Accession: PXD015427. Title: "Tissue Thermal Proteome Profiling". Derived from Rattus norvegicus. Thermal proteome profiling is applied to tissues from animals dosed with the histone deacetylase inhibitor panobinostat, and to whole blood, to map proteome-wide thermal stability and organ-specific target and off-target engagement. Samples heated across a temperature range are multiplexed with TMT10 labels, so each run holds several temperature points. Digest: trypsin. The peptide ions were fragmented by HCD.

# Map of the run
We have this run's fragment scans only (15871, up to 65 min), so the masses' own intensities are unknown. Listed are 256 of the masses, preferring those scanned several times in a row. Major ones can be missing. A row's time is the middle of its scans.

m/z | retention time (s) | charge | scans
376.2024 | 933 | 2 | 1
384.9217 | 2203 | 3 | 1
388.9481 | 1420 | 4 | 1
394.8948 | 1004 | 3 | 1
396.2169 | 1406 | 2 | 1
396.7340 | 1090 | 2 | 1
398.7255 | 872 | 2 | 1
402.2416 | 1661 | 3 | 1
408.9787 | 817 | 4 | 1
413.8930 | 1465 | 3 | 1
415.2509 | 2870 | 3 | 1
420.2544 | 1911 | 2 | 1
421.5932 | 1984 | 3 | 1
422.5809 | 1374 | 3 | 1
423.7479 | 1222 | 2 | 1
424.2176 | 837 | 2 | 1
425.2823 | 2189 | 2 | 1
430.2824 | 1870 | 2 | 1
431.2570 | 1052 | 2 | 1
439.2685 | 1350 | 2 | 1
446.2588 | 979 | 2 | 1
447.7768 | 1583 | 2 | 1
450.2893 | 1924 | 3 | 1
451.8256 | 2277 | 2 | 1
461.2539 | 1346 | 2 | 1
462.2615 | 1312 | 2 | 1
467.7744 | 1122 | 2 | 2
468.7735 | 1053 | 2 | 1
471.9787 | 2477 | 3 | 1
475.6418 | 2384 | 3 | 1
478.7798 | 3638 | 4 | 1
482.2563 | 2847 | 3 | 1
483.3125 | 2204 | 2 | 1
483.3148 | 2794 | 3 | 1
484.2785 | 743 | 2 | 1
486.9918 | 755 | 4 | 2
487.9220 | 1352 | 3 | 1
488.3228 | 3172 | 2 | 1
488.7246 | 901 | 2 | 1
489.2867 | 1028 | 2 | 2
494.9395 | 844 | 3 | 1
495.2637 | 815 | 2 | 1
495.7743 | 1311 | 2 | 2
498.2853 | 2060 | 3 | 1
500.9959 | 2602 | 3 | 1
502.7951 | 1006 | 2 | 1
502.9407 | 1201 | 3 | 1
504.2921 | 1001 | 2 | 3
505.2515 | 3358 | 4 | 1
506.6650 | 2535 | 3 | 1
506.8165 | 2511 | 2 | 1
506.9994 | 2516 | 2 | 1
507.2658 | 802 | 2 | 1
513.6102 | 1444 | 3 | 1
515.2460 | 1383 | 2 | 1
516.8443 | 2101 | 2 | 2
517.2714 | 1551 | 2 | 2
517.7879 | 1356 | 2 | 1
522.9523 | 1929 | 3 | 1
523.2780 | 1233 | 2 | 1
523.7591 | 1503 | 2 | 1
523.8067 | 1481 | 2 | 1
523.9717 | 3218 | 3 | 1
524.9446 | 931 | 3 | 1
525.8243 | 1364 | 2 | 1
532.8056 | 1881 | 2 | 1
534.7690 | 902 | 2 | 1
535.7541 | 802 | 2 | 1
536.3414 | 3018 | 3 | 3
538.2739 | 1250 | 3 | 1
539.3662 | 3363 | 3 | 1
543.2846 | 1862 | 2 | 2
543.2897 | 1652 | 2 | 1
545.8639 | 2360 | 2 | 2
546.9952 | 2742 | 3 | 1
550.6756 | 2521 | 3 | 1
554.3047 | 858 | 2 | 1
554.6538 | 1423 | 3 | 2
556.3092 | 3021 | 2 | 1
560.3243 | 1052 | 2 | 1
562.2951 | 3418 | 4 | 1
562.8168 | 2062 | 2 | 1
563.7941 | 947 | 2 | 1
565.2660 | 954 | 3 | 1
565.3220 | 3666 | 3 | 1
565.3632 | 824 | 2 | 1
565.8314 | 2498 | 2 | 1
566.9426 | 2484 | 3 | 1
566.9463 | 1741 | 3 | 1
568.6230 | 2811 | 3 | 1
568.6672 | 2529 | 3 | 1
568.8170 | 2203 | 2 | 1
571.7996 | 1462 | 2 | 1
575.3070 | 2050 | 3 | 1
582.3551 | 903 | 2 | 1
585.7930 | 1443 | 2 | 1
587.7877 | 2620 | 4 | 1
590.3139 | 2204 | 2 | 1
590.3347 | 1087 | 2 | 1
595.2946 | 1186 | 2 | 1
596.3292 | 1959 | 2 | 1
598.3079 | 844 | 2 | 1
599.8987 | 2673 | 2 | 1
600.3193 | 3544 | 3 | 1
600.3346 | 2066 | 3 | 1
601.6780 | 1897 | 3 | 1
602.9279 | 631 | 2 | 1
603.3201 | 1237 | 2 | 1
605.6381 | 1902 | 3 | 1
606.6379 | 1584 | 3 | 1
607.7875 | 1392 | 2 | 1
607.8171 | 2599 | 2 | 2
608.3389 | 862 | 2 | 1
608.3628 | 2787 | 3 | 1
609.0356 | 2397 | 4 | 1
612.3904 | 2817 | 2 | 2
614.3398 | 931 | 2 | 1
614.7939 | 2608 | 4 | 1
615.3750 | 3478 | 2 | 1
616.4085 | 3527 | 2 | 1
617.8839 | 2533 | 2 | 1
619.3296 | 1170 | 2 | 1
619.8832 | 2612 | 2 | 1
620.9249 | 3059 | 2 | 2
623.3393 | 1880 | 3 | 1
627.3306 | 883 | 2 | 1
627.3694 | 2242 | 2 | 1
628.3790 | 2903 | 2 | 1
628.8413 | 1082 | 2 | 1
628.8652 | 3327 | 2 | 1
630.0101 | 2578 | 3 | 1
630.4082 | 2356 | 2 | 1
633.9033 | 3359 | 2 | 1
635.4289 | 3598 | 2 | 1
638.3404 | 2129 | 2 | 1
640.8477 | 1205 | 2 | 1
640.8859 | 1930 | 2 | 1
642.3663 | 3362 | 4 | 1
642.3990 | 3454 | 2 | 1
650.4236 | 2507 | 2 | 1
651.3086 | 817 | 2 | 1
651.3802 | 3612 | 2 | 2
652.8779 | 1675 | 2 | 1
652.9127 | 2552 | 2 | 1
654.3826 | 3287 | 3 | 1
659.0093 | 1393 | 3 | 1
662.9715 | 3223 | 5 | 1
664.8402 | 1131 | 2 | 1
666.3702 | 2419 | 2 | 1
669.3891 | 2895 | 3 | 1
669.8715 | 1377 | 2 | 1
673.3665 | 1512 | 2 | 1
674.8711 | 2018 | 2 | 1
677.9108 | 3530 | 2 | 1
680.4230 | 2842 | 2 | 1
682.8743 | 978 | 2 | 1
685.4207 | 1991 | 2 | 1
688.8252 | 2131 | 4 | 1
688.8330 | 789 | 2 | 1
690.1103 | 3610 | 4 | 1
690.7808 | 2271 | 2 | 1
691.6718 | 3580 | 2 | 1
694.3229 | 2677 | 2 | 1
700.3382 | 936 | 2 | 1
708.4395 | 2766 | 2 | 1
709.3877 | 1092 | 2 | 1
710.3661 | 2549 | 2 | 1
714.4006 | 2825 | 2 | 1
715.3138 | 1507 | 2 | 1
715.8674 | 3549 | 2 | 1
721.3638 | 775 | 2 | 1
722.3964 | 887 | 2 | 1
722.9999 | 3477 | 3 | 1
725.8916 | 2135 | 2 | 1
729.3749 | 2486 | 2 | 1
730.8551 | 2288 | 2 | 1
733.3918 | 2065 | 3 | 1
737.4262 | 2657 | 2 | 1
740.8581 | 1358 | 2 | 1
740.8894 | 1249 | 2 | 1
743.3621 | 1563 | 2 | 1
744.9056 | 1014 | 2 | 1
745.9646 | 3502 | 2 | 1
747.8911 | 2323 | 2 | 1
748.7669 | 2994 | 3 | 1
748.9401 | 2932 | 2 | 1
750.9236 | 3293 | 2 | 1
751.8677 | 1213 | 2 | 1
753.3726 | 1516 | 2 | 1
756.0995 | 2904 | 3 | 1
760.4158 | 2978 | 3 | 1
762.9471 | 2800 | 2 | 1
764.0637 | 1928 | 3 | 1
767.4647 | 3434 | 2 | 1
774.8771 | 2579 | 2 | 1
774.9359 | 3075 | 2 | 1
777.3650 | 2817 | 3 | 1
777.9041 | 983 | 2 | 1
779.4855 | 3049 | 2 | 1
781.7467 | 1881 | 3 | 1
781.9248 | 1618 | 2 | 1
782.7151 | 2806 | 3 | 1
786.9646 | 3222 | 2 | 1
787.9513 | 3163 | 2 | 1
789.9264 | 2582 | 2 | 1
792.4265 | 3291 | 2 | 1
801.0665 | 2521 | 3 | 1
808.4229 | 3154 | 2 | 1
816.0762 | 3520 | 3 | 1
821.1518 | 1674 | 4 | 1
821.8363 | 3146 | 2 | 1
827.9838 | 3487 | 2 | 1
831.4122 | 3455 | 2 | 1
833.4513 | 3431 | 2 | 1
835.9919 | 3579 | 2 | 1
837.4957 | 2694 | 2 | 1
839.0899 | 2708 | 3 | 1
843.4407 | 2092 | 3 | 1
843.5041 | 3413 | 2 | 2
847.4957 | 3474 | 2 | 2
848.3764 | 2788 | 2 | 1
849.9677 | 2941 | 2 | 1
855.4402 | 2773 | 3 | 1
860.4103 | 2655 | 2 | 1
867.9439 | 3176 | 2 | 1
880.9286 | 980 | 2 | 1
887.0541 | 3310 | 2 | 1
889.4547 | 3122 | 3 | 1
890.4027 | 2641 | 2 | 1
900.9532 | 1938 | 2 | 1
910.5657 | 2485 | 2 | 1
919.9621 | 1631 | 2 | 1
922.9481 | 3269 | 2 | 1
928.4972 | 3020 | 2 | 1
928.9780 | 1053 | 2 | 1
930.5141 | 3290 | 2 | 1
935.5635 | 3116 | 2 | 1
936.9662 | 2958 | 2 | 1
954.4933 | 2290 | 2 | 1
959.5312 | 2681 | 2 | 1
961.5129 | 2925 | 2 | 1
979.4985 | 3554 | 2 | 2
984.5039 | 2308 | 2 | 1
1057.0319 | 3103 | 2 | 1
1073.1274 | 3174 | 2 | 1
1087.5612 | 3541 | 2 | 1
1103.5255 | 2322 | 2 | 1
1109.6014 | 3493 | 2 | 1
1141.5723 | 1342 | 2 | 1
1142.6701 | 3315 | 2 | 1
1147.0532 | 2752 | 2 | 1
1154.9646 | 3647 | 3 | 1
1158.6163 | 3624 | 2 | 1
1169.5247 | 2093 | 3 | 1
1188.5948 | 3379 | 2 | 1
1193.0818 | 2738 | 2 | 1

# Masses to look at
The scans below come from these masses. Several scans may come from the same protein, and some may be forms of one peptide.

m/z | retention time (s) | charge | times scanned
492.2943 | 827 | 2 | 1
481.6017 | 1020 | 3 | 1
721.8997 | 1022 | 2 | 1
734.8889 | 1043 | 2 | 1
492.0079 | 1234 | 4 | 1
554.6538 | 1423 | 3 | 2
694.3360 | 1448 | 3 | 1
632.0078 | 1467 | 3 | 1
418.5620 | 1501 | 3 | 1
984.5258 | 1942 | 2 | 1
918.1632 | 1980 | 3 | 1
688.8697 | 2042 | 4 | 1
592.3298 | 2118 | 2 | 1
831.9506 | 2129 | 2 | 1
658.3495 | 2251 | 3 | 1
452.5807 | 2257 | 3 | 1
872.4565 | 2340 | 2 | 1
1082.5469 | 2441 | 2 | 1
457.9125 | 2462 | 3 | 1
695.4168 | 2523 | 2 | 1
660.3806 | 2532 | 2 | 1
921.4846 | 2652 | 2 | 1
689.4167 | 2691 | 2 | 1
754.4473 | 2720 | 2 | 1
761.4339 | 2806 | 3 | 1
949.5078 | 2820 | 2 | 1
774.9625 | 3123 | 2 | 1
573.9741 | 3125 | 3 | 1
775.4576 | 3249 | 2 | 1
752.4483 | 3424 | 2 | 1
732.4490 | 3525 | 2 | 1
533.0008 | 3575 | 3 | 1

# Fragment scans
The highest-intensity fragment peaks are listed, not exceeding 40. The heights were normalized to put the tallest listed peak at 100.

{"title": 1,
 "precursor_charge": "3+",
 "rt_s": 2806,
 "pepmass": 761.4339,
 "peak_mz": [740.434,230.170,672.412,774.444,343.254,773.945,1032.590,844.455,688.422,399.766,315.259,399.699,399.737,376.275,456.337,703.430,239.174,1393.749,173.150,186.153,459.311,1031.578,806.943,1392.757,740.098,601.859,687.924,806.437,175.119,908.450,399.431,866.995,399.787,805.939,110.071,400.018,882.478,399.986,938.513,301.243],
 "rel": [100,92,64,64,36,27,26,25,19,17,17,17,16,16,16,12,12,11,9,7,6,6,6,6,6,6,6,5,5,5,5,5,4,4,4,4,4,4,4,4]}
Ion assignments: tag ion 230.170; a1 315.259; b1 343.254; y1 376.275; b2 456.337; y2-CH4SO 459.311; b4 672.412; b8 2+ 687.924; internal-PTFK[TMT6plex] 703.430; prec-CH4SO 3+ 740.098; y9-CH4SO 2+ 773.945; y9 2+ 805.939; y9 2+ 13C 806.437; y9 2+ 13C2 806.943; y5-CH4SO 844.455; y5 908.450
Assignment: [TMT6plex]-LITDPTFK[TMT6plex]PC[Carbamidomethyl]QM[Oxidation]K[TMT6plex]
Chance of being right: 0.90
Alternative assignments: none close
Source protein: Presequence protease, mitochondrial (Pitrm1, A0A0G2K6D5)

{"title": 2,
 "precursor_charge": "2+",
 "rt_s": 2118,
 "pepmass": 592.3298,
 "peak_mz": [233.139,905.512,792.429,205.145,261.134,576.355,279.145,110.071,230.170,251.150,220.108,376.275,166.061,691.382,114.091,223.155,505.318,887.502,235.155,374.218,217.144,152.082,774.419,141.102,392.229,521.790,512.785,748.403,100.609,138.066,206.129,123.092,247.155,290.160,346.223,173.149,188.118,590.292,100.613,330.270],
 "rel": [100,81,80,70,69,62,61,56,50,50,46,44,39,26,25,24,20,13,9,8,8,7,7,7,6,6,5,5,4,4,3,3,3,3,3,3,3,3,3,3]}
Ion assignments: H immonium 110.071; a1 114.091; tag ion 230.170; a2 251.150; b2-H2O 261.134; b2 279.145; b3-H2O 374.218; y1 376.275; b3 392.229; y2 505.318; y7-H2O 2+ 512.785; y7 2+ 521.790; y3 576.355; b5-H2O 590.292; y4 691.382; y5-H2O 774.419; y5 792.429; y6-H2O 887.502; y6 905.512
Assignment: [Acetyl]-VHLTDAEK[TMT6plex]
Chance of being right: 0.99
Alternative assignments: none close
Source protein: Hemoglobin subunit beta-1 (Hbb, P02091) (or a close relative)

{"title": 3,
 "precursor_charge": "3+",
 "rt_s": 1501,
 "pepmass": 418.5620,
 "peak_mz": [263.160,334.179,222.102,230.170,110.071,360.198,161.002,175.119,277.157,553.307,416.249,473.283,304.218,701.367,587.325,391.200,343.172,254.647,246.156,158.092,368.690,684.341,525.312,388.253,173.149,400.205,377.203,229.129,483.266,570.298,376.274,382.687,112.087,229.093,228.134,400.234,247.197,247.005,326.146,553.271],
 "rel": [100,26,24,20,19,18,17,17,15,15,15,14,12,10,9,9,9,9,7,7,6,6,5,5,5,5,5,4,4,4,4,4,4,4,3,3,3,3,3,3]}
Ion assignments: H immonium 110.071; R-NH3 immonium 112.087; y1-NH3 158.092; y1 175.119; internal-NL 228.134; internal-NN 229.093; y2-NH3 229.129; tag ion 230.170; y2 246.156; b2 2+ 277.157; b3 2+ 334.179; y3-NH3 343.172; y3 360.198; b4-NH3 2+ 382.687; a1 388.253; b4 2+ 391.200; b1 416.249; y4 473.283; a2 525.312; b2 553.307; y5-NH3 570.298; y5 587.325; y6-NH3 684.341; y6 701.367
Assignment: [TMT6plex]-WHNNLNAR
Chance of being right: 0.99
Alternative assignments: none close
Source protein: RAB GTPase activating protein 1-like (Rabgap1l, A0A8I6AXS5)

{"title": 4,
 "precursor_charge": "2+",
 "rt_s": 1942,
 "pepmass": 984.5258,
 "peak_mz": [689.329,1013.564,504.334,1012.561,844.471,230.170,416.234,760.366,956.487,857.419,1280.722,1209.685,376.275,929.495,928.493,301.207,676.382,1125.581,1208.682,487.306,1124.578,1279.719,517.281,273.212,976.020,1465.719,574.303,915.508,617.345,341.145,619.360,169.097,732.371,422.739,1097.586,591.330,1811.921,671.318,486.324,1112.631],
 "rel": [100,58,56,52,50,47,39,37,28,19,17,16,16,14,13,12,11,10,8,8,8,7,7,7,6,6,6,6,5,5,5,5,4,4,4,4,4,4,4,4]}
Ion assignments: internal-AP 169.097; tag ion 230.170; a1 273.212; b1 301.207; internal-GDAP 341.145; y1 376.275; b2 416.234; y2-H2O 486.324; y2-NH3 487.306; y2 504.334; b3 517.281; b4 574.303; y3 619.360; b5-H2O 671.318; y4 676.382; b5 689.329; a6 732.371; b6 760.366; y6 844.471; b7 857.419; y7 915.508; a8 928.493; a8 13C 929.495; b8 956.487; prec-NH3 2+ 976.020; y8 1012.561; y8 13C 1013.564; b10 1124.578; b10 13C 1125.581; y10 1208.682; y11 1279.719
Assignment: [TMT6plex]-ADTGDAPVPAPAGDQK[TMT6plex]
Chance of being right: 0.99
Alternative assignments: none close
Source protein: Nucleobindin-1 (Nucb1, Q63083)

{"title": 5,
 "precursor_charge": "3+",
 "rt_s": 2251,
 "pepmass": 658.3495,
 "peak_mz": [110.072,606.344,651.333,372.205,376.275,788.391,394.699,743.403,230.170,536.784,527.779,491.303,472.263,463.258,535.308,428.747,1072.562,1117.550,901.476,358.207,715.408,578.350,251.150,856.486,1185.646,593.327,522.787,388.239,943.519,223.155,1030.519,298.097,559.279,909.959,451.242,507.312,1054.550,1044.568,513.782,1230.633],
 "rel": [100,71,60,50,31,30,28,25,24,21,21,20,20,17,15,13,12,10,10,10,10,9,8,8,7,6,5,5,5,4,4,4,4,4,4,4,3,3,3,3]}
Ion assignments: H immonium 110.072; internal-HL-CO 223.155; tag ion 230.170; internal-HL 251.150; internal-HC[Carbamidomethyl] 298.097; b5 2+ 372.205; y1 376.275; b2 388.239; y4 2+ 394.699; b6 2+ 428.747; y5 2+ 451.242; b7-H2O 2+ 463.258; b7 2+ 472.263; y2 491.303; a3 507.312; b8-H2O 2+ 527.779; b3 535.308; b8 2+ 536.784; y7 2+ 559.279; a4 578.350; b9 2+ 593.327; b4 606.344; y3 651.333; a5 715.408; b5 743.403; y4 788.391; b6 856.486; y5 901.476; b7 943.519; y6 1030.519; a8 1044.568; b8-H2O 1054.550; b8 1072.562; y7 1117.550; b9 1185.646; y8 1230.633
Assignment: [TMT6plex]-GTFAHLSELHC[Carbamidomethyl]DK[TMT6plex]
Chance of being right: 0.99
Alternative assignments: none close
Source protein: Hemoglobin subunit beta-1 (Hbb, P02091) (or a close relative)

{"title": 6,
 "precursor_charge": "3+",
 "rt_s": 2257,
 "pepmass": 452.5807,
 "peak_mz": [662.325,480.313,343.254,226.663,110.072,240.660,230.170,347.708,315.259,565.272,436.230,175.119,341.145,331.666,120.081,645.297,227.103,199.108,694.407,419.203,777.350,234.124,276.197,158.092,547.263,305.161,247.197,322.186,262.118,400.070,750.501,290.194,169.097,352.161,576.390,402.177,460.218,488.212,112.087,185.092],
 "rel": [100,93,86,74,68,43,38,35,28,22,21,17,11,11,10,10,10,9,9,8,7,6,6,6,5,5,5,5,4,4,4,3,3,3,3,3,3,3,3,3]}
Ion assignments: H immonium 110.072; R-NH3 immonium 112.087; F immonium 120.081; y1-NH3 158.092; y1 175.119; internal-PE-CO 199.108; internal-PE 227.103; tag ion 230.170; internal-NF-CO 234.124; b2 2+ 240.660; internal-NF 262.118; b3 2+ 290.194; y2-NH3 305.161; a1 315.259; y2 322.186; y5 2+ 331.666; internal-PEN 341.145; b1 343.254; b4 2+ 347.708; internal-HVD 352.161; y3-NH3 419.203; y3 436.230; b2 480.313; internal-PENF 488.212; y4-H2O 547.263; y4 565.272; y5-NH3 645.297; y5 662.325; b4 694.407; y6 777.350
Assignment: [TMT6plex]-LHVDPENFR
Chance of being right: 0.99
Alternative assignments: none close
Source protein: Hemoglobin subunit beta-1 (Hbb, P02091) (or a close relative)

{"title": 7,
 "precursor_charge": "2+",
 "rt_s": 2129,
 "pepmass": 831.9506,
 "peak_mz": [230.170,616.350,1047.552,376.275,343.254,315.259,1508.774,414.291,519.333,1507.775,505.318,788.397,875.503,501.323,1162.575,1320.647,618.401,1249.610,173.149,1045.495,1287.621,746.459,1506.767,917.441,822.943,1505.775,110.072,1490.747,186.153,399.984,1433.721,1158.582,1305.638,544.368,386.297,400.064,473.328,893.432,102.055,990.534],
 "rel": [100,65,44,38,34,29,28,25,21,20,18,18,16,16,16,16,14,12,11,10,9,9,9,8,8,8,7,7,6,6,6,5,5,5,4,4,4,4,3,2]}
Ion assignments: E immonium 102.055; tag ion 230.170; a1 315.259; b1 343.254; y1 376.275; a2 386.297; b2 414.291; a3 473.328; b3 501.323; y2 505.318; b4 616.350; y3 618.401; y4 746.459; b6 788.397; prec-H2O 2+ 822.943; y5 875.503; b7 917.441; y6 990.534; b8 1045.495; y7 1047.552; b9 1158.582; y8 1162.575; y9 1249.610; b10 1287.621; y10 1320.647
Assignment: [TMT6plex]-IASN[Deamidated]GDEQLEK[TMT6plex]
Chance of being right: 0.99
Alternative assignments: none close
Source protein: RAB GTPase activating protein 1-like (Rabgap1l, A0A8I6AXS5)

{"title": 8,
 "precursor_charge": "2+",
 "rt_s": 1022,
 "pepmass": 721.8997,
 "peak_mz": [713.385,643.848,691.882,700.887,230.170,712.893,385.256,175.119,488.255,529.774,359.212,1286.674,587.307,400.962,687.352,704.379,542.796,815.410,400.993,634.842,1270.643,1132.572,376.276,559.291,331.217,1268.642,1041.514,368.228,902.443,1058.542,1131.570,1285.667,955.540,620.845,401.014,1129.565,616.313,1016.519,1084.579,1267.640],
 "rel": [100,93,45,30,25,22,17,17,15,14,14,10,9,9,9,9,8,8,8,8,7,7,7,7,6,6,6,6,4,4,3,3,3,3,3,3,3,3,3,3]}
Ion assignments: y1 175.119; tag ion 230.170; a1 331.217; b1 359.212; y3-NH3 368.228; y3 385.256; b2 488.255; b8 2+ 529.774; y10 2+ 542.796; b3 559.291; b4 616.313; b10 2+ 634.842; b5 687.352; prec-H2O 2+ 712.893; prec-NH3 2+ 713.385; b6 815.410; b7 902.443; y9 955.540; b8-NH3 1041.514; b8 1058.542; y10 1084.579
Assignment: [TMT6plex]-EEAGAQSRPLR
Chance of being right: 0.99
Alternative assignments: none close
Source protein: RGD1309543 protein (Ppp1r18, G3V629)

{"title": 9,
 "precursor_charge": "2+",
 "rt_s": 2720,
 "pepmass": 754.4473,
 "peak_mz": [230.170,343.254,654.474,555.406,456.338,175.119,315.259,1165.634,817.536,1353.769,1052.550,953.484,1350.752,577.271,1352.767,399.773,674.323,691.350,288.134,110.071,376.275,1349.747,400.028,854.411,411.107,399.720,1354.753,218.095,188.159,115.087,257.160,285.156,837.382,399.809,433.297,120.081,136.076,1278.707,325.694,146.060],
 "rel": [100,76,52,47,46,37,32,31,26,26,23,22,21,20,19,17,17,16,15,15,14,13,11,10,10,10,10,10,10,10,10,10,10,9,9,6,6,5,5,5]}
Ion assignments: Y immonium 136.076; y1 175.119; tag ion 230.170; internal-PW[Trp->Kynurenin] 288.134; a1 315.259; b1 343.254; b2 456.338; b3 555.406; y4-NH3 577.271; b4 654.474; y5-NH3 674.323; y5 691.350; b5 817.536; y6-NH3 837.382; y6 854.411; y7 953.484; y8 1052.550; y9 1165.634
Assignment: [TMT6plex]-LLVVYPW[Trp->Kynurenin]TQR
Chance of being right: 0.85
Alternative assignments: none close
Source protein: Hemoglobin subunit beta-1 (Hbb, P02091) (or a close relative)

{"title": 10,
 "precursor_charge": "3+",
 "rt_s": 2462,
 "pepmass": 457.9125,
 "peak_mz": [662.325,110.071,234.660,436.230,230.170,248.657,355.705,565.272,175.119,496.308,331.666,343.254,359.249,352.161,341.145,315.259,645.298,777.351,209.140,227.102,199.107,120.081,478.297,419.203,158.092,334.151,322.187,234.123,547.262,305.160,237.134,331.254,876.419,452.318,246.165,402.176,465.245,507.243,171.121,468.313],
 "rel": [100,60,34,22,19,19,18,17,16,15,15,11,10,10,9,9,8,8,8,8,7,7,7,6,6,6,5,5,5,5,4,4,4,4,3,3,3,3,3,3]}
Compared with scan 6, this peptide measures about 16.00 Da heavier. The peaks in common include scan 6's b1, y1, y2, y3, y4, y5, y5 2+ and y6. Moved by the same mass, divided by the ion's charge: scan 6's b2 to 496.308, b2 2+ to 248.657, b4 2+ to 355.705.
Ion assignments: H immonium 110.071; F immonium 120.081; y1-NH3 158.092; y1 175.119; internal-PE-CO 199.107; internal-PE 227.102; tag ion 230.170; b2 2+ 248.657; y2-NH3 305.160; a1 315.259; y2 322.187; y5 2+ 331.666; internal-PEN 341.145; b1 343.254; b4 2+ 355.705; y3-NH3 419.203; y3 436.230; a2 468.313; b2-H2O 478.297; b2 496.308; y4-H2O 547.262; y4 565.272; y5-NH3 645.298; y5 662.325; y6 777.351; y7 876.419
Assignment: [TMT6plex]-LH[Oxidation]VDPENFR
Chance of being right: 0.65
Alternative assignments: none close
Source protein: Hemoglobin subunit beta-1 (Hbb, P02091) (or a close relative), if the peptide is right

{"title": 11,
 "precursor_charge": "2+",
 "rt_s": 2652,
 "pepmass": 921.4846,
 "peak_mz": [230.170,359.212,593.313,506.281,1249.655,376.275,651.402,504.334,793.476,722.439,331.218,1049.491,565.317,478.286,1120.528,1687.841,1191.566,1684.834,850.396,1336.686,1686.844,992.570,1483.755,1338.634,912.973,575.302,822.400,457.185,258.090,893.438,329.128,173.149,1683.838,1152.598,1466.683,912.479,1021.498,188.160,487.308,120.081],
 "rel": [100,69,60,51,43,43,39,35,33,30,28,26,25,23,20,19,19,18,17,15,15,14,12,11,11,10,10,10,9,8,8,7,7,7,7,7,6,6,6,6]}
Ion assignments: F immonium 120.081; tag ion 230.170; internal-PC[Carbamidomethyl] 258.090; internal-PC[Carbamidomethyl]A 329.128; a1 331.218; b1 359.212; y1 376.275; internal-PC[Carbamidomethyl]AQ 457.185; a2 478.286; y2-NH3 487.308; y2 504.334; b2 506.281; a3 565.317; b3-H2O 575.302; b3 593.313; y3 651.402; y4 722.439; y5 793.476; a5 822.400; b5 850.396; prec-H2O 2+ 912.479; prec-NH3 2+ 912.973; y7 992.570; a7 1021.498; b7 1049.491; b8 1120.528; y8 1152.598; b9 1191.566; y9 1249.655; y10 1336.686; b10 1338.634; b11 1466.683; y11 1483.755
Assignment: [TMT6plex]-EFSPC[Carbamidomethyl]AQAAFQK[TMT6plex]
Chance of being right: 0.99
Alternative assignments: none close
Source protein: a variant or close relative of Hemoglobin subunit beta-1 (Hbb, P02091)

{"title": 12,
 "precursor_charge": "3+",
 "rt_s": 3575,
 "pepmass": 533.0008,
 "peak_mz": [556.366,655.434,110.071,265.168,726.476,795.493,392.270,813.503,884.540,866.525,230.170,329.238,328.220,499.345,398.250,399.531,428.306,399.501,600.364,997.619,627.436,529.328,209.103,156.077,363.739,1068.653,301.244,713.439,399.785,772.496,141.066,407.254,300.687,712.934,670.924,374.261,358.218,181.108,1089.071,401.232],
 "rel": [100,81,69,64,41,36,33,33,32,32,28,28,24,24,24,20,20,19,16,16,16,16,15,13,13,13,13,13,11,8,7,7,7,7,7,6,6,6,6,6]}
Ion assignments: H immonium 110.071; tag ion 230.170; y2 2+ 265.168; y3 2+ 300.687; a1 301.244; b1 329.238; b2 428.306; b3 499.345; y2 529.328; b4 556.366; y3 600.364; a5 627.436; b5 655.434; b6 726.476; b7-H2O 795.493; b7 813.503; b8-H2O 866.525; b8 884.540; b9 997.619; b10 1068.653
Assignment: [TMT6plex]-VVAGVASALAH[Oxidation]K[TMT6plex]
Chance of being right: 0.90
Alternative assignments: none close
Source protein: Hemoglobin subunit beta-1 (Hbb, P02091) (or a close relative)

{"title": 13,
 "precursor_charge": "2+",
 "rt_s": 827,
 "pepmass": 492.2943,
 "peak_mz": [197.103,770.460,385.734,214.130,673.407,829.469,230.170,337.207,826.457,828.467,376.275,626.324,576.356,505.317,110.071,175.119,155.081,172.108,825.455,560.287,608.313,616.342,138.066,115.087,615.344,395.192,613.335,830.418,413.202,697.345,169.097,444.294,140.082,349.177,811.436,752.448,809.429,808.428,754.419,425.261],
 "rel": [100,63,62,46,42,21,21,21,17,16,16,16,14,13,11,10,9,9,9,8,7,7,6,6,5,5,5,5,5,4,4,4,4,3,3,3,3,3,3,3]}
Ion assignments: internal-PA 169.097; b2-NH3 197.103; b2 214.130; tag ion 230.170; y4 2+ 337.207; y1 376.275; y5 2+ 385.734; internal-PPAE 395.192; y2 505.317; y3 576.356; b6 608.313; y4 673.407; y5-H2O 752.448; y5 770.460
Assignment: GRPPAEK[TMT6plex]
Chance of being right: 0.98
Alternative assignments: none close
Source protein: SWI/SNF-related matrix-associated actin-dependent regulator of chromatin subfamily A member 4 (Smarca4, Q8K1P7)

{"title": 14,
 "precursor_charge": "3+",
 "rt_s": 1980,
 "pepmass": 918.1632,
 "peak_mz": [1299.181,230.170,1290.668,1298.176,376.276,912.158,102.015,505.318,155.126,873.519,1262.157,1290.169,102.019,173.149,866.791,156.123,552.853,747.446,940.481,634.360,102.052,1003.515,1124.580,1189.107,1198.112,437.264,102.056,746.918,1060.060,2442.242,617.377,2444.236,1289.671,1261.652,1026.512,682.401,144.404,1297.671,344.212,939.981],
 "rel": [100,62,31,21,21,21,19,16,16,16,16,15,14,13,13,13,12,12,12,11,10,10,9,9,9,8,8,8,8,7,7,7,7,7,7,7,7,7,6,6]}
Ion assignments: E immonium 102.056; tag ion 230.170; b1 344.212; y1 376.276; b4 2+ 437.264; y2 505.318; y5 2+ 552.853; y6 2+ 617.377; y3 634.360; y4 747.446; b4 873.519; prec-NH3 3+ 912.158; y11 2+ 939.981; y11 2+ 13C 940.481
Assignment: [TMT6plex]-NK[TMT6plex]GDEEEEEEK[TMT6plex]LEEK[TMT6plex] via the M+1 peak
Chance of being right: 0.99
Alternative assignments: none close
Source protein: Calnexin (Canx, P35565)

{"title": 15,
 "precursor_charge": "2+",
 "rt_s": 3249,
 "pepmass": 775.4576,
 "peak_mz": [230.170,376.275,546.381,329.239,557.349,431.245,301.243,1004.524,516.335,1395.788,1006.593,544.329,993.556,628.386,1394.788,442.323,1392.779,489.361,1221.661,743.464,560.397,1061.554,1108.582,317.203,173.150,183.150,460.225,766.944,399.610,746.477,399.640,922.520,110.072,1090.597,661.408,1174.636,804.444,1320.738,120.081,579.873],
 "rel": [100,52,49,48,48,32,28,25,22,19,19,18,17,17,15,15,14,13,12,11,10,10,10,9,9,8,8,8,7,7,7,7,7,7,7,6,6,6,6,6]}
Ion assignments: F immonium 120.081; tag ion 230.170; a1 301.243; b1 329.239; y1 376.275; b2 442.323; y2 489.361; y3 546.381; b3 557.349; b4 628.386; y4 661.408; prec-NH3 2+ 766.944; y6 922.520; y7 993.556; b7 1004.524; b8 1061.554; y8 1108.582; b9 1174.636; y9 1221.661
Assignment: [TMT6plex]-VIN[Deamidated]AFNDGLK[TMT6plex]
Chance of being right: 0.90
Alternative assignments: none close
Source protein: Hemoglobin subunit beta-1 (Hbb, P02091) (or a close relative)

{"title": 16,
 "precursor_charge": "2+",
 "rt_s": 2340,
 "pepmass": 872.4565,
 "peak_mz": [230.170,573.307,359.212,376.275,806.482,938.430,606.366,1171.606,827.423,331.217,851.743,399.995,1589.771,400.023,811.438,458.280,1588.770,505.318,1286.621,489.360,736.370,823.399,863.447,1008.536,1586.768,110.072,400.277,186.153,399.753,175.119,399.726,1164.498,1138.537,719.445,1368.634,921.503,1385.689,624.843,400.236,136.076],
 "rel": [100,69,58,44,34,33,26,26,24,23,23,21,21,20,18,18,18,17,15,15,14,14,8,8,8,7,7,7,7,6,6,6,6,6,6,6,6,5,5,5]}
Ion assignments: Y immonium 136.076; tag ion 230.170; a1 331.217; b1 359.212; y1 376.275; b2 458.280; y2 505.318; b3 573.307; y3 606.366; y4 719.445; b4 736.370; y5 806.482; b5 823.399; prec-H2O 2+ 863.447; y6 921.503; b6 938.430; y7 1008.536; b8 1138.537; y8 1171.606; y9 1286.621; b10 1368.634; y10 1385.689
Assignment: [TMT6plex]-EVDYSDSLTEK[TMT6plex]
Chance of being right: 0.99
Alternative assignments: none close
Source protein: SWI/SNF-related matrix-associated actin-dependent regulator of chromatin subfamily A member 4 (Smarca4, Q8K1P7)

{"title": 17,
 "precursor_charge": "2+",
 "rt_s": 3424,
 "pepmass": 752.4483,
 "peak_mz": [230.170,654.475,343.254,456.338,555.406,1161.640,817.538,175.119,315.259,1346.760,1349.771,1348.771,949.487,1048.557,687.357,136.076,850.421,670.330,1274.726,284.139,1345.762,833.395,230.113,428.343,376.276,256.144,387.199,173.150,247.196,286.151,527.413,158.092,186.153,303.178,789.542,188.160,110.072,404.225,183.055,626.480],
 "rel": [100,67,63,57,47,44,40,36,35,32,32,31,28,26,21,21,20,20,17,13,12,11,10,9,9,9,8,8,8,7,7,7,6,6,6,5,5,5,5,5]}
Against scan 9, this peptide measures about 4.00 Da lighter. Shared peaks include scan 9's b1, b2, b3, b4, b5 and y1. Moved by the same mass: that scan's y5 to 687.357, y6 to 850.421, y7 to 949.487, y8 to 1048.557, y9 to 1161.640.
Ion assignments: Y immonium 136.076; y1-NH3 158.092; y1 175.119; internal-TQ 230.113; tag ion 230.170; internal-PW-CO 256.144; internal-PW 284.139; y2-NH3 286.151; y2 303.178; a1 315.259; b1 343.254; y3-NH3 387.199; y3 404.225; a2 428.343; b2 456.338; a3 527.413; b3 555.406; a4 626.480; b4 654.475; y5-NH3 670.330; y5 687.357; a5 789.542; b5 817.538; y6-NH3 833.395; y6 850.421; y7 949.487; y8 1048.557; y9 1161.640
Assignment: [TMT6plex]-LLVVYPWTQR
Chance of being right: 0.99
Alternative assignments: none close
Source protein: Hemoglobin subunit beta-1 (Hbb, P02091) (or a close relative)

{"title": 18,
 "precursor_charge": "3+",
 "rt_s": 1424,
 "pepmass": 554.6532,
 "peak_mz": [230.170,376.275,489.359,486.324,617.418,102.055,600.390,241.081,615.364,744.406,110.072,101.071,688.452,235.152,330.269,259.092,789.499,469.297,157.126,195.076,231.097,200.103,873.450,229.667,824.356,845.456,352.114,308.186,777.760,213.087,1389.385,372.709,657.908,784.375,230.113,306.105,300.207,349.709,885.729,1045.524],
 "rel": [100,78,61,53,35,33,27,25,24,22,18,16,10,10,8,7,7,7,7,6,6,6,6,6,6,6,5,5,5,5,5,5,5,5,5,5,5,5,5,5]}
Ion assignments: Q immonium 101.071; E immonium 102.055; internal-AQ 200.103; internal-ET-H2O 213.087; tag ion 230.170; internal-ET 231.097; b2-NH3 2+ 235.152; internal-EE-H2O 241.081; internal-EE 259.092; b3 2+ 308.186; a1 330.269; b4 2+ 372.709; y1 376.275; b2-NH3 469.297; b2 486.324; y2 489.359; y3-NH3 600.390; b3 615.364; y3 617.418; y4 688.452; b4 744.406; y5 789.499; a5 845.456; b5 873.450; b7 1045.524
Assignment: K[TMT6plex]QEEETAQLK[TMT6plex]
Chance of being right: 0.90
Alternative assignments: [TMT6plex]-KQEEETAQLK[TMT6plex], probability 0.10
Source protein: RAB GTPase activating protein 1-like (Rabgap1l, A0A8I6AXS5)

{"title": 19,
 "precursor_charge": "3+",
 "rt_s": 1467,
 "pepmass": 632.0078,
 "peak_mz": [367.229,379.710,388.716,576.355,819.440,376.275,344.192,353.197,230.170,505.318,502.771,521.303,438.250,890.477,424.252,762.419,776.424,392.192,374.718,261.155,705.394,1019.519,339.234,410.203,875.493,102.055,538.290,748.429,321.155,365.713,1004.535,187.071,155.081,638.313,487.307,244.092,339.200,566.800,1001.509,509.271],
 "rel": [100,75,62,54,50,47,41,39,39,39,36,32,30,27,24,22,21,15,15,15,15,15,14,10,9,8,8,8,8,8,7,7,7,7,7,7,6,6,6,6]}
Ion assignments: E immonium 102.055; internal-PG 155.081; internal-GE 187.071; tag ion 230.170; internal-GGE 244.092; b3 2+ 261.155; a1 339.234; b5-H2O 2+ 344.192; b5 2+ 353.197; b1 367.229; y1 376.275; b6-H2O 2+ 379.710; b6 2+ 388.716; internal-PGPSA 410.203; b7 2+ 438.250; y2-H2O 487.307; b8 2+ 502.771; y2 505.318; internal-PGPSAV 509.271; b3 521.303; b9 2+ 538.290; b10 2+ 566.800; y3 576.355; b5 705.394; a6 748.429; y5 762.419; b6 776.424; y6 819.440; b7 875.493; y7 890.477; y8-H2O 1001.509; b8 1004.535; y8 1019.519
Assignment: [TMT6plex]-HPGPSAVEAGGEAEK[TMT6plex]
Chance of being right: 0.99
Alternative assignments: none close
Source protein: RGD1309543 protein (Ppp1r18, G3V629)

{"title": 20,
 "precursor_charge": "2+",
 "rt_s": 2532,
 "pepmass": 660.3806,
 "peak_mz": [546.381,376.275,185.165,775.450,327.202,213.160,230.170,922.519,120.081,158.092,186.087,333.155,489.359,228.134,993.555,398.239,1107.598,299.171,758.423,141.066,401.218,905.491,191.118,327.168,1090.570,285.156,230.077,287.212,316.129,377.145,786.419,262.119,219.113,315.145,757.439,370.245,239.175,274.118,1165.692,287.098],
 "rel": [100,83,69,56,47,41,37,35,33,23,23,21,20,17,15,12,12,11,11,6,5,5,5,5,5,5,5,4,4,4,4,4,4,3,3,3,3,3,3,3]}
Compared with scan 15, this peptide measures about 230.15 Da lighter. The peaks in common include that scan's y1, y2, y3, y6 and y7. Shifted by that mass: scan 15's b3 to 327.202, b4 to 398.239.
Ion assignments: F immonium 120.081; internal-NA-CO 158.092; a2 185.165; internal-NA 186.087; internal-AF-CO 191.118; b2 213.160; internal-AF 219.113; internal-IN 228.134; internal-ND 230.077; tag ion 230.170; internal-FN 262.119; internal-NDG 287.098; internal-INA 299.171; b3 327.202; internal-NAF 333.155; a4 370.245; y1 376.275; internal-FND 377.145; b4 398.239; y2 489.359; y3 546.381; y5-H2O 757.439; y5-NH3 758.423; y5 775.450; y6-NH3 905.491; y6 922.519; y7 993.555; y8-NH3 1090.570; y8 1107.598
Assignment: VINAFNDGLK[TMT6plex]
Chance of being right: 0.99
Alternative assignments: none close
Source protein: Hemoglobin subunit beta-1 (Hbb, P02091) (or a close relative)

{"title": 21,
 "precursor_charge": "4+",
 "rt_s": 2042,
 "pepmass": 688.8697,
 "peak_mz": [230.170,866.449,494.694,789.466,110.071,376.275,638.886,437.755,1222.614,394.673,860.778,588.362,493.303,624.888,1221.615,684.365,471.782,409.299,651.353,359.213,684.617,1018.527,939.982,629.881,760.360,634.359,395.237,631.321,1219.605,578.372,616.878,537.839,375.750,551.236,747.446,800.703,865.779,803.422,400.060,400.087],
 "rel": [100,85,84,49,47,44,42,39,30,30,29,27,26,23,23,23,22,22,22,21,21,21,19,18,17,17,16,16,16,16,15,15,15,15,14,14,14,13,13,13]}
Ion assignments: tag ion 230.170; y1 376.275; b4 2+ 437.755; b7 2+ 631.321; y3 634.359; prec-H2O 4+ 684.365; prec-NH3 4+ 684.617; y4 747.446; b9 2+ 760.360; y14 3+ 803.422; y10-H2O 2+ 866.449; y11 2+ 939.982
Assignment: [TMT6plex]-N[Deamidated]K[TMT6plex]GDEEEEEEK[TMT6plex]LEEK[TMT6plex]
Chance of being right: 0.95
Alternative assignments: none close
Source protein: Calnexin (Canx, P35565)

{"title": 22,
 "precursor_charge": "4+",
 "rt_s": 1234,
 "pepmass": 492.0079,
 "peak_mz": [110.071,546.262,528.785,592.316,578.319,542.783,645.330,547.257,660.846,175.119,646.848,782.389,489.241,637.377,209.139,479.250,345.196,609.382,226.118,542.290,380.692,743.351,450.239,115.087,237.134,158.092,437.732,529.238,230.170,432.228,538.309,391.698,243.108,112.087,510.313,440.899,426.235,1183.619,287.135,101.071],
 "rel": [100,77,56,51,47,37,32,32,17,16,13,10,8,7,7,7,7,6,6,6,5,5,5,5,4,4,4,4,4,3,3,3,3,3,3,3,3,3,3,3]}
Ion assignments: Q immonium 101.071; H immonium 110.071; R-NH3 immonium 112.087; y1-NH3 158.092; y1 175.119; internal-VH-CO 209.139; internal-PQ 226.118; tag ion 230.170; internal-VH 237.134; internal-GGQ 243.108; y2-NH3 287.135; b1 345.196; b5 2+ 380.692; y7 2+ 391.698; b2 432.228; b10 3+ 440.899; y4 489.241; b8 2+ 542.783; y5 546.262; b3 547.257; b9 2+ 592.316; y6 645.330; b10 2+ 660.846; b5-NH3 743.351; y7 782.389; b9 1183.619
Assignment: [TMT6plex]-DSN[Deamidated]GRPQVVHVGGQER
Chance of being right: 0.98
Alternative assignments: none close
Source protein: Tenascin XB (Tnxb, A0A8I6AJ44)

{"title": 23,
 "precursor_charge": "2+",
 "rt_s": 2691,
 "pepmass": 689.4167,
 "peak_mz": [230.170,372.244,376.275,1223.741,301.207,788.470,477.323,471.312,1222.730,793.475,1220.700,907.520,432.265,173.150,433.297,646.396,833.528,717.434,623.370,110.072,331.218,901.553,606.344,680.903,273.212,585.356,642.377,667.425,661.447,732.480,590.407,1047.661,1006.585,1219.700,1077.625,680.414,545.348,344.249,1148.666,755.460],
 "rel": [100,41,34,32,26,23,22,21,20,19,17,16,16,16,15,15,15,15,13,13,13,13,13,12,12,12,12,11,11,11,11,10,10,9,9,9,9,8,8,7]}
Ion assignments: tag ion 230.170; a1 273.212; b1 301.207; a2 344.249; b2 372.244; y1 376.275; y2 433.297; b3 471.312; b4 585.356; y3-NH3 606.344; y3 623.370; b5 642.377; prec-H2O 2+ 680.414; prec-NH3 2+ 680.903; b6 755.460; y5 793.475; y6 907.520; y7 1006.585; y8 1077.625
Assignment: [TMT6plex]-AAVNGLW[Trp->Kynurenin]GK[TMT6plex]
Chance of being right: 0.90
Alternative assignments: none close
Source protein: Hemoglobin subunit beta-1 (Hbb, P02091) (or a close relative)

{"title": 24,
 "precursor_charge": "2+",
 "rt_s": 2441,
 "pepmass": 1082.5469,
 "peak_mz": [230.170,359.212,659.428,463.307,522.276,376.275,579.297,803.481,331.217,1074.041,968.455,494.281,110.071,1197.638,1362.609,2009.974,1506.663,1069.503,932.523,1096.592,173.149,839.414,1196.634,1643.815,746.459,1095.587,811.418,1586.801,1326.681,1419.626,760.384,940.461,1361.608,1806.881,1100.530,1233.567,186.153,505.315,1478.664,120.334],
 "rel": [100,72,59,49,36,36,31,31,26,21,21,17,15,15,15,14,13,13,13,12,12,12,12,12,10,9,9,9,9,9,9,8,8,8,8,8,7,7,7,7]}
Ion assignments: tag ion 230.170; a1 331.217; b1 359.212; y1 376.275; y2 463.307; a2 494.281; b2 522.276; b3 579.297; y4 659.428; y5 746.459; y6 803.481; a5 811.418; b5 839.414; y7 932.523; a6 940.461; b6 968.455; b7 1069.503; prec-NH3 2+ 1074.041; y8 1095.587; y8 13C 1096.592; y9 1196.634; y9 13C 1197.638; b9 1361.608
Assignment: [TMT6plex]-EYGPYETYEGSPVSK[TMT6plex]
Chance of being right: 0.99
Alternative assignments: none close
Source protein: Ribonucleoside-diphosphate reductase (Rrm1, A0A8I5Y915)

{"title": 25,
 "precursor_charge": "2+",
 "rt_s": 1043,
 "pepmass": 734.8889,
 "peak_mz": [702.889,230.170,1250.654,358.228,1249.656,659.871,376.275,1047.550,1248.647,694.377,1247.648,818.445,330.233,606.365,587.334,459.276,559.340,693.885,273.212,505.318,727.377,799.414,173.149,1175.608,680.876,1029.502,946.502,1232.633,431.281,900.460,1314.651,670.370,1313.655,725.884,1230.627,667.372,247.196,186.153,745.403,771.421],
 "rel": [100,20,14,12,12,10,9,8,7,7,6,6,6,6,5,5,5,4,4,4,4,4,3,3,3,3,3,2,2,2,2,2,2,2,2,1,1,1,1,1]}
Ion assignments: tag ion 230.170; a1 330.233; b1 358.228; y1 376.275; a2 431.281; b2 459.276; y2 505.318; a3 559.340; b3 587.334; y3 606.365; b4-CH4SO 670.370; prec-CH4SO 2+ 702.889; prec-H2O 2+ 725.884; b5-CH4SO 799.414; y5-CH4SO 818.445; b6-CH4SO 900.460; y6-CH4SO 946.502; b7-CH4SO 1029.502; y7-CH4SO 1047.550
Assignment: [TMT6plex]-QTQM[Oxidation]ETEK[TMT6plex]
Chance of being right: 0.99
Alternative assignments: none close
Source protein: Presequence protease, mitochondrial (Pitrm1, A0A0G2K6D5)

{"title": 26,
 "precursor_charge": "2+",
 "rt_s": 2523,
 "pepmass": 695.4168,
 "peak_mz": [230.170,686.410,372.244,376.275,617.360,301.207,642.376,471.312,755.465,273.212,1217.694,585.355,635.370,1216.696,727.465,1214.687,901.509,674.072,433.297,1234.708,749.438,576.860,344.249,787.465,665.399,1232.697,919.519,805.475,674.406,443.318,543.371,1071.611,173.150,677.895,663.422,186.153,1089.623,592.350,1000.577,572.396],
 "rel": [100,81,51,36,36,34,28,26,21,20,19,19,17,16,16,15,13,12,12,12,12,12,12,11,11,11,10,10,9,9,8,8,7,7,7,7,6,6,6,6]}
Compared with scan 23, the neutral mass is about 12.00 Da heavier. Shared peaks include that scan's b1, b2, b3, b4, b5, b6, y1 and y2. Moved by the same mass: that scan's y3 to 635.370, y5 to 805.475, y6 to 919.519, y8 to 1089.623.
Ion assignments: tag ion 230.170; a1 273.212; b1 301.207; a2 344.249; b2 372.244; y1 376.275; y2 433.297; a3 443.318; b3 471.312; b4 585.355; y3-H2O 617.360; y3 635.370; b5 642.376; prec-H2O 2+ 686.410; a6 727.465; b6 755.465; y5 805.475; y6 919.519; y8 1089.623
Assignment: [TMT6plex]-AAVNGLW[Oxidation]GK[TMT6plex]
Chance of being right: 0.90
Alternative assignments: none close
Source protein: Hemoglobin subunit beta-1 (Hbb, P02091) (or a close relative)

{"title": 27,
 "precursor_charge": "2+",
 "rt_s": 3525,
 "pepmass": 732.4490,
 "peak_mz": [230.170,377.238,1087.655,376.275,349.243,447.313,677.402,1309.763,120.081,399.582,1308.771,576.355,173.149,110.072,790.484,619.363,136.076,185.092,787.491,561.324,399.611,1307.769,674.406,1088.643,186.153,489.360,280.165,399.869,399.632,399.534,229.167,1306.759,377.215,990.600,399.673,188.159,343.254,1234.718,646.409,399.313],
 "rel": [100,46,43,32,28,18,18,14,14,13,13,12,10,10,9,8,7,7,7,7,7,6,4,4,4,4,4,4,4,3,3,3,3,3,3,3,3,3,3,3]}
Ion assignments: F immonium 120.081; internal-PS 185.092; tag ion 230.170; a1 349.243; y1 376.275; b1 377.238; y2 447.313; b3 561.324; y3 576.355; a4 646.409; b4 674.406; y4 677.402; b5 787.491; y5 790.484; y7 990.600; y8 1087.655
Assignment: [TMT6plex]-FPSLLTEAK[TMT6plex]
Chance of being right: 0.99
Alternative assignments: none close
Source protein: DCN1-like protein 3 (Dcun1d3, Q4V8B2)

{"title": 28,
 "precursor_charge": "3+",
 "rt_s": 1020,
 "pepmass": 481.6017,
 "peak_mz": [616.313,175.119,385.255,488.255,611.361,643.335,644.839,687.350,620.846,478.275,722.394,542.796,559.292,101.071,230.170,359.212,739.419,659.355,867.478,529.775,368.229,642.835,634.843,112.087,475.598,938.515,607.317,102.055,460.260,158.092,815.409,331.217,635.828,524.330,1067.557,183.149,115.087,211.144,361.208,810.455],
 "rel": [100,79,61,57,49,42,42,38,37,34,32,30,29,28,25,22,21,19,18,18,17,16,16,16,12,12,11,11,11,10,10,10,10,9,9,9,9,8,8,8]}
The same neutral mass as scan 8, at another charge and at about the same time. The peaks in common include scan 8's b4, b5, b6, b8 2+, b10 2+, y1, y3 and y10 2+.
Ion assignments: Q immonium 101.071; E immonium 102.055; R-NH3 immonium 112.087; y1-NH3 158.092; y1 175.119; internal-PL-CO 183.149; internal-PL 211.144; tag ion 230.170; a1 331.217; b1 359.212; y3-NH3 368.229; y3 385.255; a2 460.260; prec-H2O 3+ 475.598; y9 2+ 478.275; b2 488.255; y4-NH3 524.330; b8 2+ 529.775; y10 2+ 542.796; b3 559.292; y5-NH3 611.361; b4 616.313; b10 2+ 634.843; a5 659.355; b5 687.350; y6-NH3 739.419; y7-NH3 810.455; b6 815.409; y8-NH3 867.478; y9-NH3 938.515; y10-NH3 1067.557
Assignment: [TMT6plex]-EEAGAQSRPLR
Chance of being right: 0.99
Alternative assignments: none close
Source protein: RGD1309543 protein (Ppp1r18, G3V629)

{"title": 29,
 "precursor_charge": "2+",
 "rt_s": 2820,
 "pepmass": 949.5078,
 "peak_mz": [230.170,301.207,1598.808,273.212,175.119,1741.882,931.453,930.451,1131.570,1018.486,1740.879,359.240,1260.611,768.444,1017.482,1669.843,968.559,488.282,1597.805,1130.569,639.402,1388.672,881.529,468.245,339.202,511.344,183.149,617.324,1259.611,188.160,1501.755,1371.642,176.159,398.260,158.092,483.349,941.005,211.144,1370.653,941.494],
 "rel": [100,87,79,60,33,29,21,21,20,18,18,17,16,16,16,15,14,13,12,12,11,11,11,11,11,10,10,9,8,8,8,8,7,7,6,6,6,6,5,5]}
Ion assignments: y1-NH3 158.092; y1 175.119; internal-PL-CO 183.149; internal-PL 211.144; tag ion 230.170; a1 273.212; b1 301.207; internal-PLQ 339.202; y3 359.240; b2 398.260; internal-PLQE 468.245; a3 483.349; y4 488.282; b3 511.344; y5 617.324; b4 639.402; b5 768.444; b6 881.529; y8 930.451; y8 13C 931.453; b7 968.559; y9 1017.482; y9 13C 1018.486; y10 1130.569; y11 1259.611; y12-NH3 1370.653; y14 1597.805
Assignment: [TMT6plex]-APLQELSPSEEEALR
Chance of being right: 0.99
Alternative assignments: none close
Source protein: 4-hydroxy-2-oxoglutarate aldolase, mitochondrial (Hoga1, A6JHA2)

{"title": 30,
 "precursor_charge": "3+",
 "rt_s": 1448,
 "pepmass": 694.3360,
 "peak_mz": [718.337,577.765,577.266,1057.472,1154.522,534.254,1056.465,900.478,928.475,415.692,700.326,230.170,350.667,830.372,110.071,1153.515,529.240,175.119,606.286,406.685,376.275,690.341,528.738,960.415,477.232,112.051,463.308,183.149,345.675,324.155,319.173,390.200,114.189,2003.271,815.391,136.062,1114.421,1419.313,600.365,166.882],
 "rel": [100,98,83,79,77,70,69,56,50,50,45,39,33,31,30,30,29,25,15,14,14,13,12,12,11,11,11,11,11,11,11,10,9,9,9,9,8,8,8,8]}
Ion assignments: H immonium 110.071; y1 175.119; tag ion 230.170; y3 319.173; internal-PPE 324.155; b1 390.200; y8-H2O 2+ 406.685; y8 2+ 415.692; b2 477.232; y10 2+ 528.738; b3 534.254; y11 2+ 577.266; y11 2+ 13C 577.765; y6 606.286; a5 690.341; b5-H2O 700.326; b5 718.337; b6 815.391; y8 830.372; a7 900.478; b7 928.475; y10 1056.465; y10 13C 1057.472; y11 1153.515
Assignment: [TMT6plex]-C[Carbamidomethyl]SGPSPLPPEHSGTEGSR
Chance of being right: 0.99
Alternative assignments: none close
Source protein: RGD1309543 protein (Ppp1r18, G3V629)

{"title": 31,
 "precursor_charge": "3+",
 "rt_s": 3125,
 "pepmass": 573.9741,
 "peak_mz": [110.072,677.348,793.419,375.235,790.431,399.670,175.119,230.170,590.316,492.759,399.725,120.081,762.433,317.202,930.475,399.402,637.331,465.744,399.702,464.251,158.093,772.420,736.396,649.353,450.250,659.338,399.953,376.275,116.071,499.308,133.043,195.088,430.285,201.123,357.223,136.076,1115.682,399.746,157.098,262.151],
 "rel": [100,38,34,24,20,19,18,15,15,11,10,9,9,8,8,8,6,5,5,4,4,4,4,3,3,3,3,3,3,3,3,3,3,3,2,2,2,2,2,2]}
Ion assignments: H immonium 110.072; F immonium 120.081; C(cam) immonium 133.043; internal-GV 157.098; y1-NH3 158.093; y1 175.119; internal-HG 195.088; internal-SL 201.123; tag ion 230.170; y2 262.151; b1 317.202; y3-H2O 357.223; y3 375.235; b2 430.285; b6 2+ 464.251; y8 2+ 465.744; b7 2+ 492.759; b3 590.316; y5 637.331; a4 649.353; b4-H2O 659.338; b4 677.348; y6 736.396; a5 762.433; b5-H2O 772.420; b5 790.431; y7 793.419; y8 930.475
Assignment: [TMT6plex]-SLC[Carbamidomethyl]SLHGVFDLSR
Chance of being right: 0.99
Alternative assignments: none close
Source protein: Tenascin XB (Tnxb, A0A8I6AJ44)

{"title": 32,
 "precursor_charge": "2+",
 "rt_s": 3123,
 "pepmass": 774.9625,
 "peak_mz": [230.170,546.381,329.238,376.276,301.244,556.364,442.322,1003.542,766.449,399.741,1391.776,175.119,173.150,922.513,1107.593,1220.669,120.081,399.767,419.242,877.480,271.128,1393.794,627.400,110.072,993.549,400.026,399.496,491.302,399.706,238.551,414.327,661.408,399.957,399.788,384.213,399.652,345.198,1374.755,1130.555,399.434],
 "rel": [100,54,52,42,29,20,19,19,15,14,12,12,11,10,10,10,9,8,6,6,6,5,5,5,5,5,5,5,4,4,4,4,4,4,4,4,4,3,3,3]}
Against scan 20, the neutral mass is about 229.16 Da heavier. The peaks in common include scan 20's y1, y3, y6, y7 and y8. Moved by the same mass: that scan's b2 to 442.322, b3 to 556.364, b4 to 627.400.
Ion assignments: F immonium 120.081; tag ion 230.170; a1 301.244; b1 329.238; y1 376.276; a2 414.327; b2 442.322; y3 546.381; b3 556.364; b4 627.400; y4 661.408; prec-NH3 2+ 766.449; y6 922.513; y7 993.549; b7 1003.542; y8 1107.593; y9 1220.669
Assignment: [TMT6plex]-VINAFNDGLK[TMT6plex]
Chance of being right: 0.99
Alternative assignments: none close
Source protein: Hemoglobin subunit beta-1 (Hbb, P02091) (or a close relative)

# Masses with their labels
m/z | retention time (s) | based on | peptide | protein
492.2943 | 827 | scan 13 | GRPPAEK[TMT6plex] | Smarca4
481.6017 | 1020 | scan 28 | [TMT6plex]-EEAGAQSRPLR | Ppp1r18
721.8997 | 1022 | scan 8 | [TMT6plex]-EEAGAQSRPLR | Ppp1r18
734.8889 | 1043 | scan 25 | [TMT6plex]-QTQM[Oxidation]ETEK[TMT6plex] | Pitrm1
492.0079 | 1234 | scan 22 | [TMT6plex]-DSN[Deamidated]GRPQVVHVGGQER | Tnxb
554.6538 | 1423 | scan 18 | K[TMT6plex]QEEETAQLK[TMT6plex] (site uncertain) | Rabgap1l
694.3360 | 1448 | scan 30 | [TMT6plex]-C[Carbamidomethyl]SGPSPLPPEHSGTEGSR | Ppp1r18
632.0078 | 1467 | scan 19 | [TMT6plex]-HPGPSAVEAGGEAEK[TMT6plex] | Ppp1r18
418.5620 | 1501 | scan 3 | [TMT6plex]-WHNNLNAR | Rabgap1l
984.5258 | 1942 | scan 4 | [TMT6plex]-ADTGDAPVPAPAGDQK[TMT6plex] | Nucb1
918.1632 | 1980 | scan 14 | [TMT6plex]-NK[TMT6plex]GDEEEEEEK[TMT6plex]LEEK[TMT6plex] via the M+1 peak | Canx
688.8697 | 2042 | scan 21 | [TMT6plex]-N[Deamidated]K[TMT6plex]GDEEEEEEK[TMT6plex]LEEK[TMT6plex] | Canx
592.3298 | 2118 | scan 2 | [Acetyl]-VHLTDAEK[TMT6plex] | Hbb (or a close relative)
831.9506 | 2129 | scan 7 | [TMT6plex]-IASN[Deamidated]GDEQLEK[TMT6plex] | Rabgap1l
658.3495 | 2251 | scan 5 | [TMT6plex]-GTFAHLSELHC[Carbamidomethyl]DK[TMT6plex] | Hbb (or a close relative)
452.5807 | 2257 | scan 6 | [TMT6plex]-LHVDPENFR | Hbb (or a close relative)
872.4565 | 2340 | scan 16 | [TMT6plex]-EVDYSDSLTEK[TMT6plex] | Smarca4
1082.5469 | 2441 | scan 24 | [TMT6plex]-EYGPYETYEGSPVSK[TMT6plex] | Rrm1
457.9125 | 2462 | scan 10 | [TMT6plex]-LH[Oxidation]VDPENFR (uncertain) | Hbb (or a close relative), if the peptide is right
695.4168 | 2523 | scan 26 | [TMT6plex]-AAVNGLW[Oxidation]GK[TMT6plex] | Hbb (or a close relative)
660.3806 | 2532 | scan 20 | VINAFNDGLK[TMT6plex] | Hbb (or a close relative)
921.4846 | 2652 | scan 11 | [TMT6plex]-EFSPC[Carbamidomethyl]AQAAFQK[TMT6plex] | a variant or close relative of Hbb
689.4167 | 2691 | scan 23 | [TMT6plex]-AAVNGLW[Trp->Kynurenin]GK[TMT6plex] | Hbb (or a close relative)
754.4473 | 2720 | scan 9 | [TMT6plex]-LLVVYPW[Trp->Kynurenin]TQR | Hbb (or a close relative)
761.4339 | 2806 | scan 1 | [TMT6plex]-LITDPTFK[TMT6plex]PC[Carbamidomethyl]QM[Oxidation]K[TMT6plex] | Pitrm1
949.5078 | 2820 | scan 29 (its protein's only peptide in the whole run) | [TMT6plex]-APLQELSPSEEEALR | Hoga1 (rests on one peptide)
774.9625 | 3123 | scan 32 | [TMT6plex]-VINAFNDGLK[TMT6plex] | Hbb (or a close relative)
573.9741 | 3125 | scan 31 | [TMT6plex]-SLC[Carbamidomethyl]SLHGVFDLSR | Tnxb
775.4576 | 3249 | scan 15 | [TMT6plex]-VIN[Deamidated]AFNDGLK[TMT6plex] | Hbb (or a close relative)
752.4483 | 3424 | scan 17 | [TMT6plex]-LLVVYPWTQR | Hbb (or a close relative)
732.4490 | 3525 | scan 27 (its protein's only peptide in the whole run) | [TMT6plex]-FPSLLTEAK[TMT6plex] | Dcun1d3 (rests on one peptide)
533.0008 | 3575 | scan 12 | [TMT6plex]-VVAGVASALAH[Oxidation]K[TMT6plex] | Hbb (or a close relative)

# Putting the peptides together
- Scans 1 and 25: 2 peptides of Presequence protease, mitochondrial (Pitrm1, A0A0G2K6D5). These scans cover residues 513-520 and 840-852 of its 1035 residues.
- Scans 2, 5, 6, 9, 11, 12, 15, 17, 20, 23, 26 and 32: 8 peptides of Hemoglobin subunit beta-1 (Hbb, P02091) or of its close relatives. Scan 10 may belong here too.
- Scans 3, 7 and 18: 3 peptides of RAB GTPase activating protein 1-like (Rabgap1l, A0A8I6AXS5). These scans cover residues 47-57, 520-527 and 876-885 of its 1051 residues.
- Scans 8, 19, 28 and 30: 3 peptides of RGD1309543 protein (Ppp1r18, G3V629). These scans cover residues 351-376 and 382-399 of its 597 residues.
- Scans 13 and 16: 2 peptides of SWI/SNF-related matrix-associated actin-dependent regulator of chromatin subfamily A member 4 (Smarca4, Q8K1P7). These scans cover residues 1343-1353 and 1411-1417 of its 1613 residues.
- Scans 22 and 31: 2 peptides of Tenascin XB (Tnxb, A0A8I6AJ44). These scans cover residues 130-142 and 3130-3145 of its 4433 residues.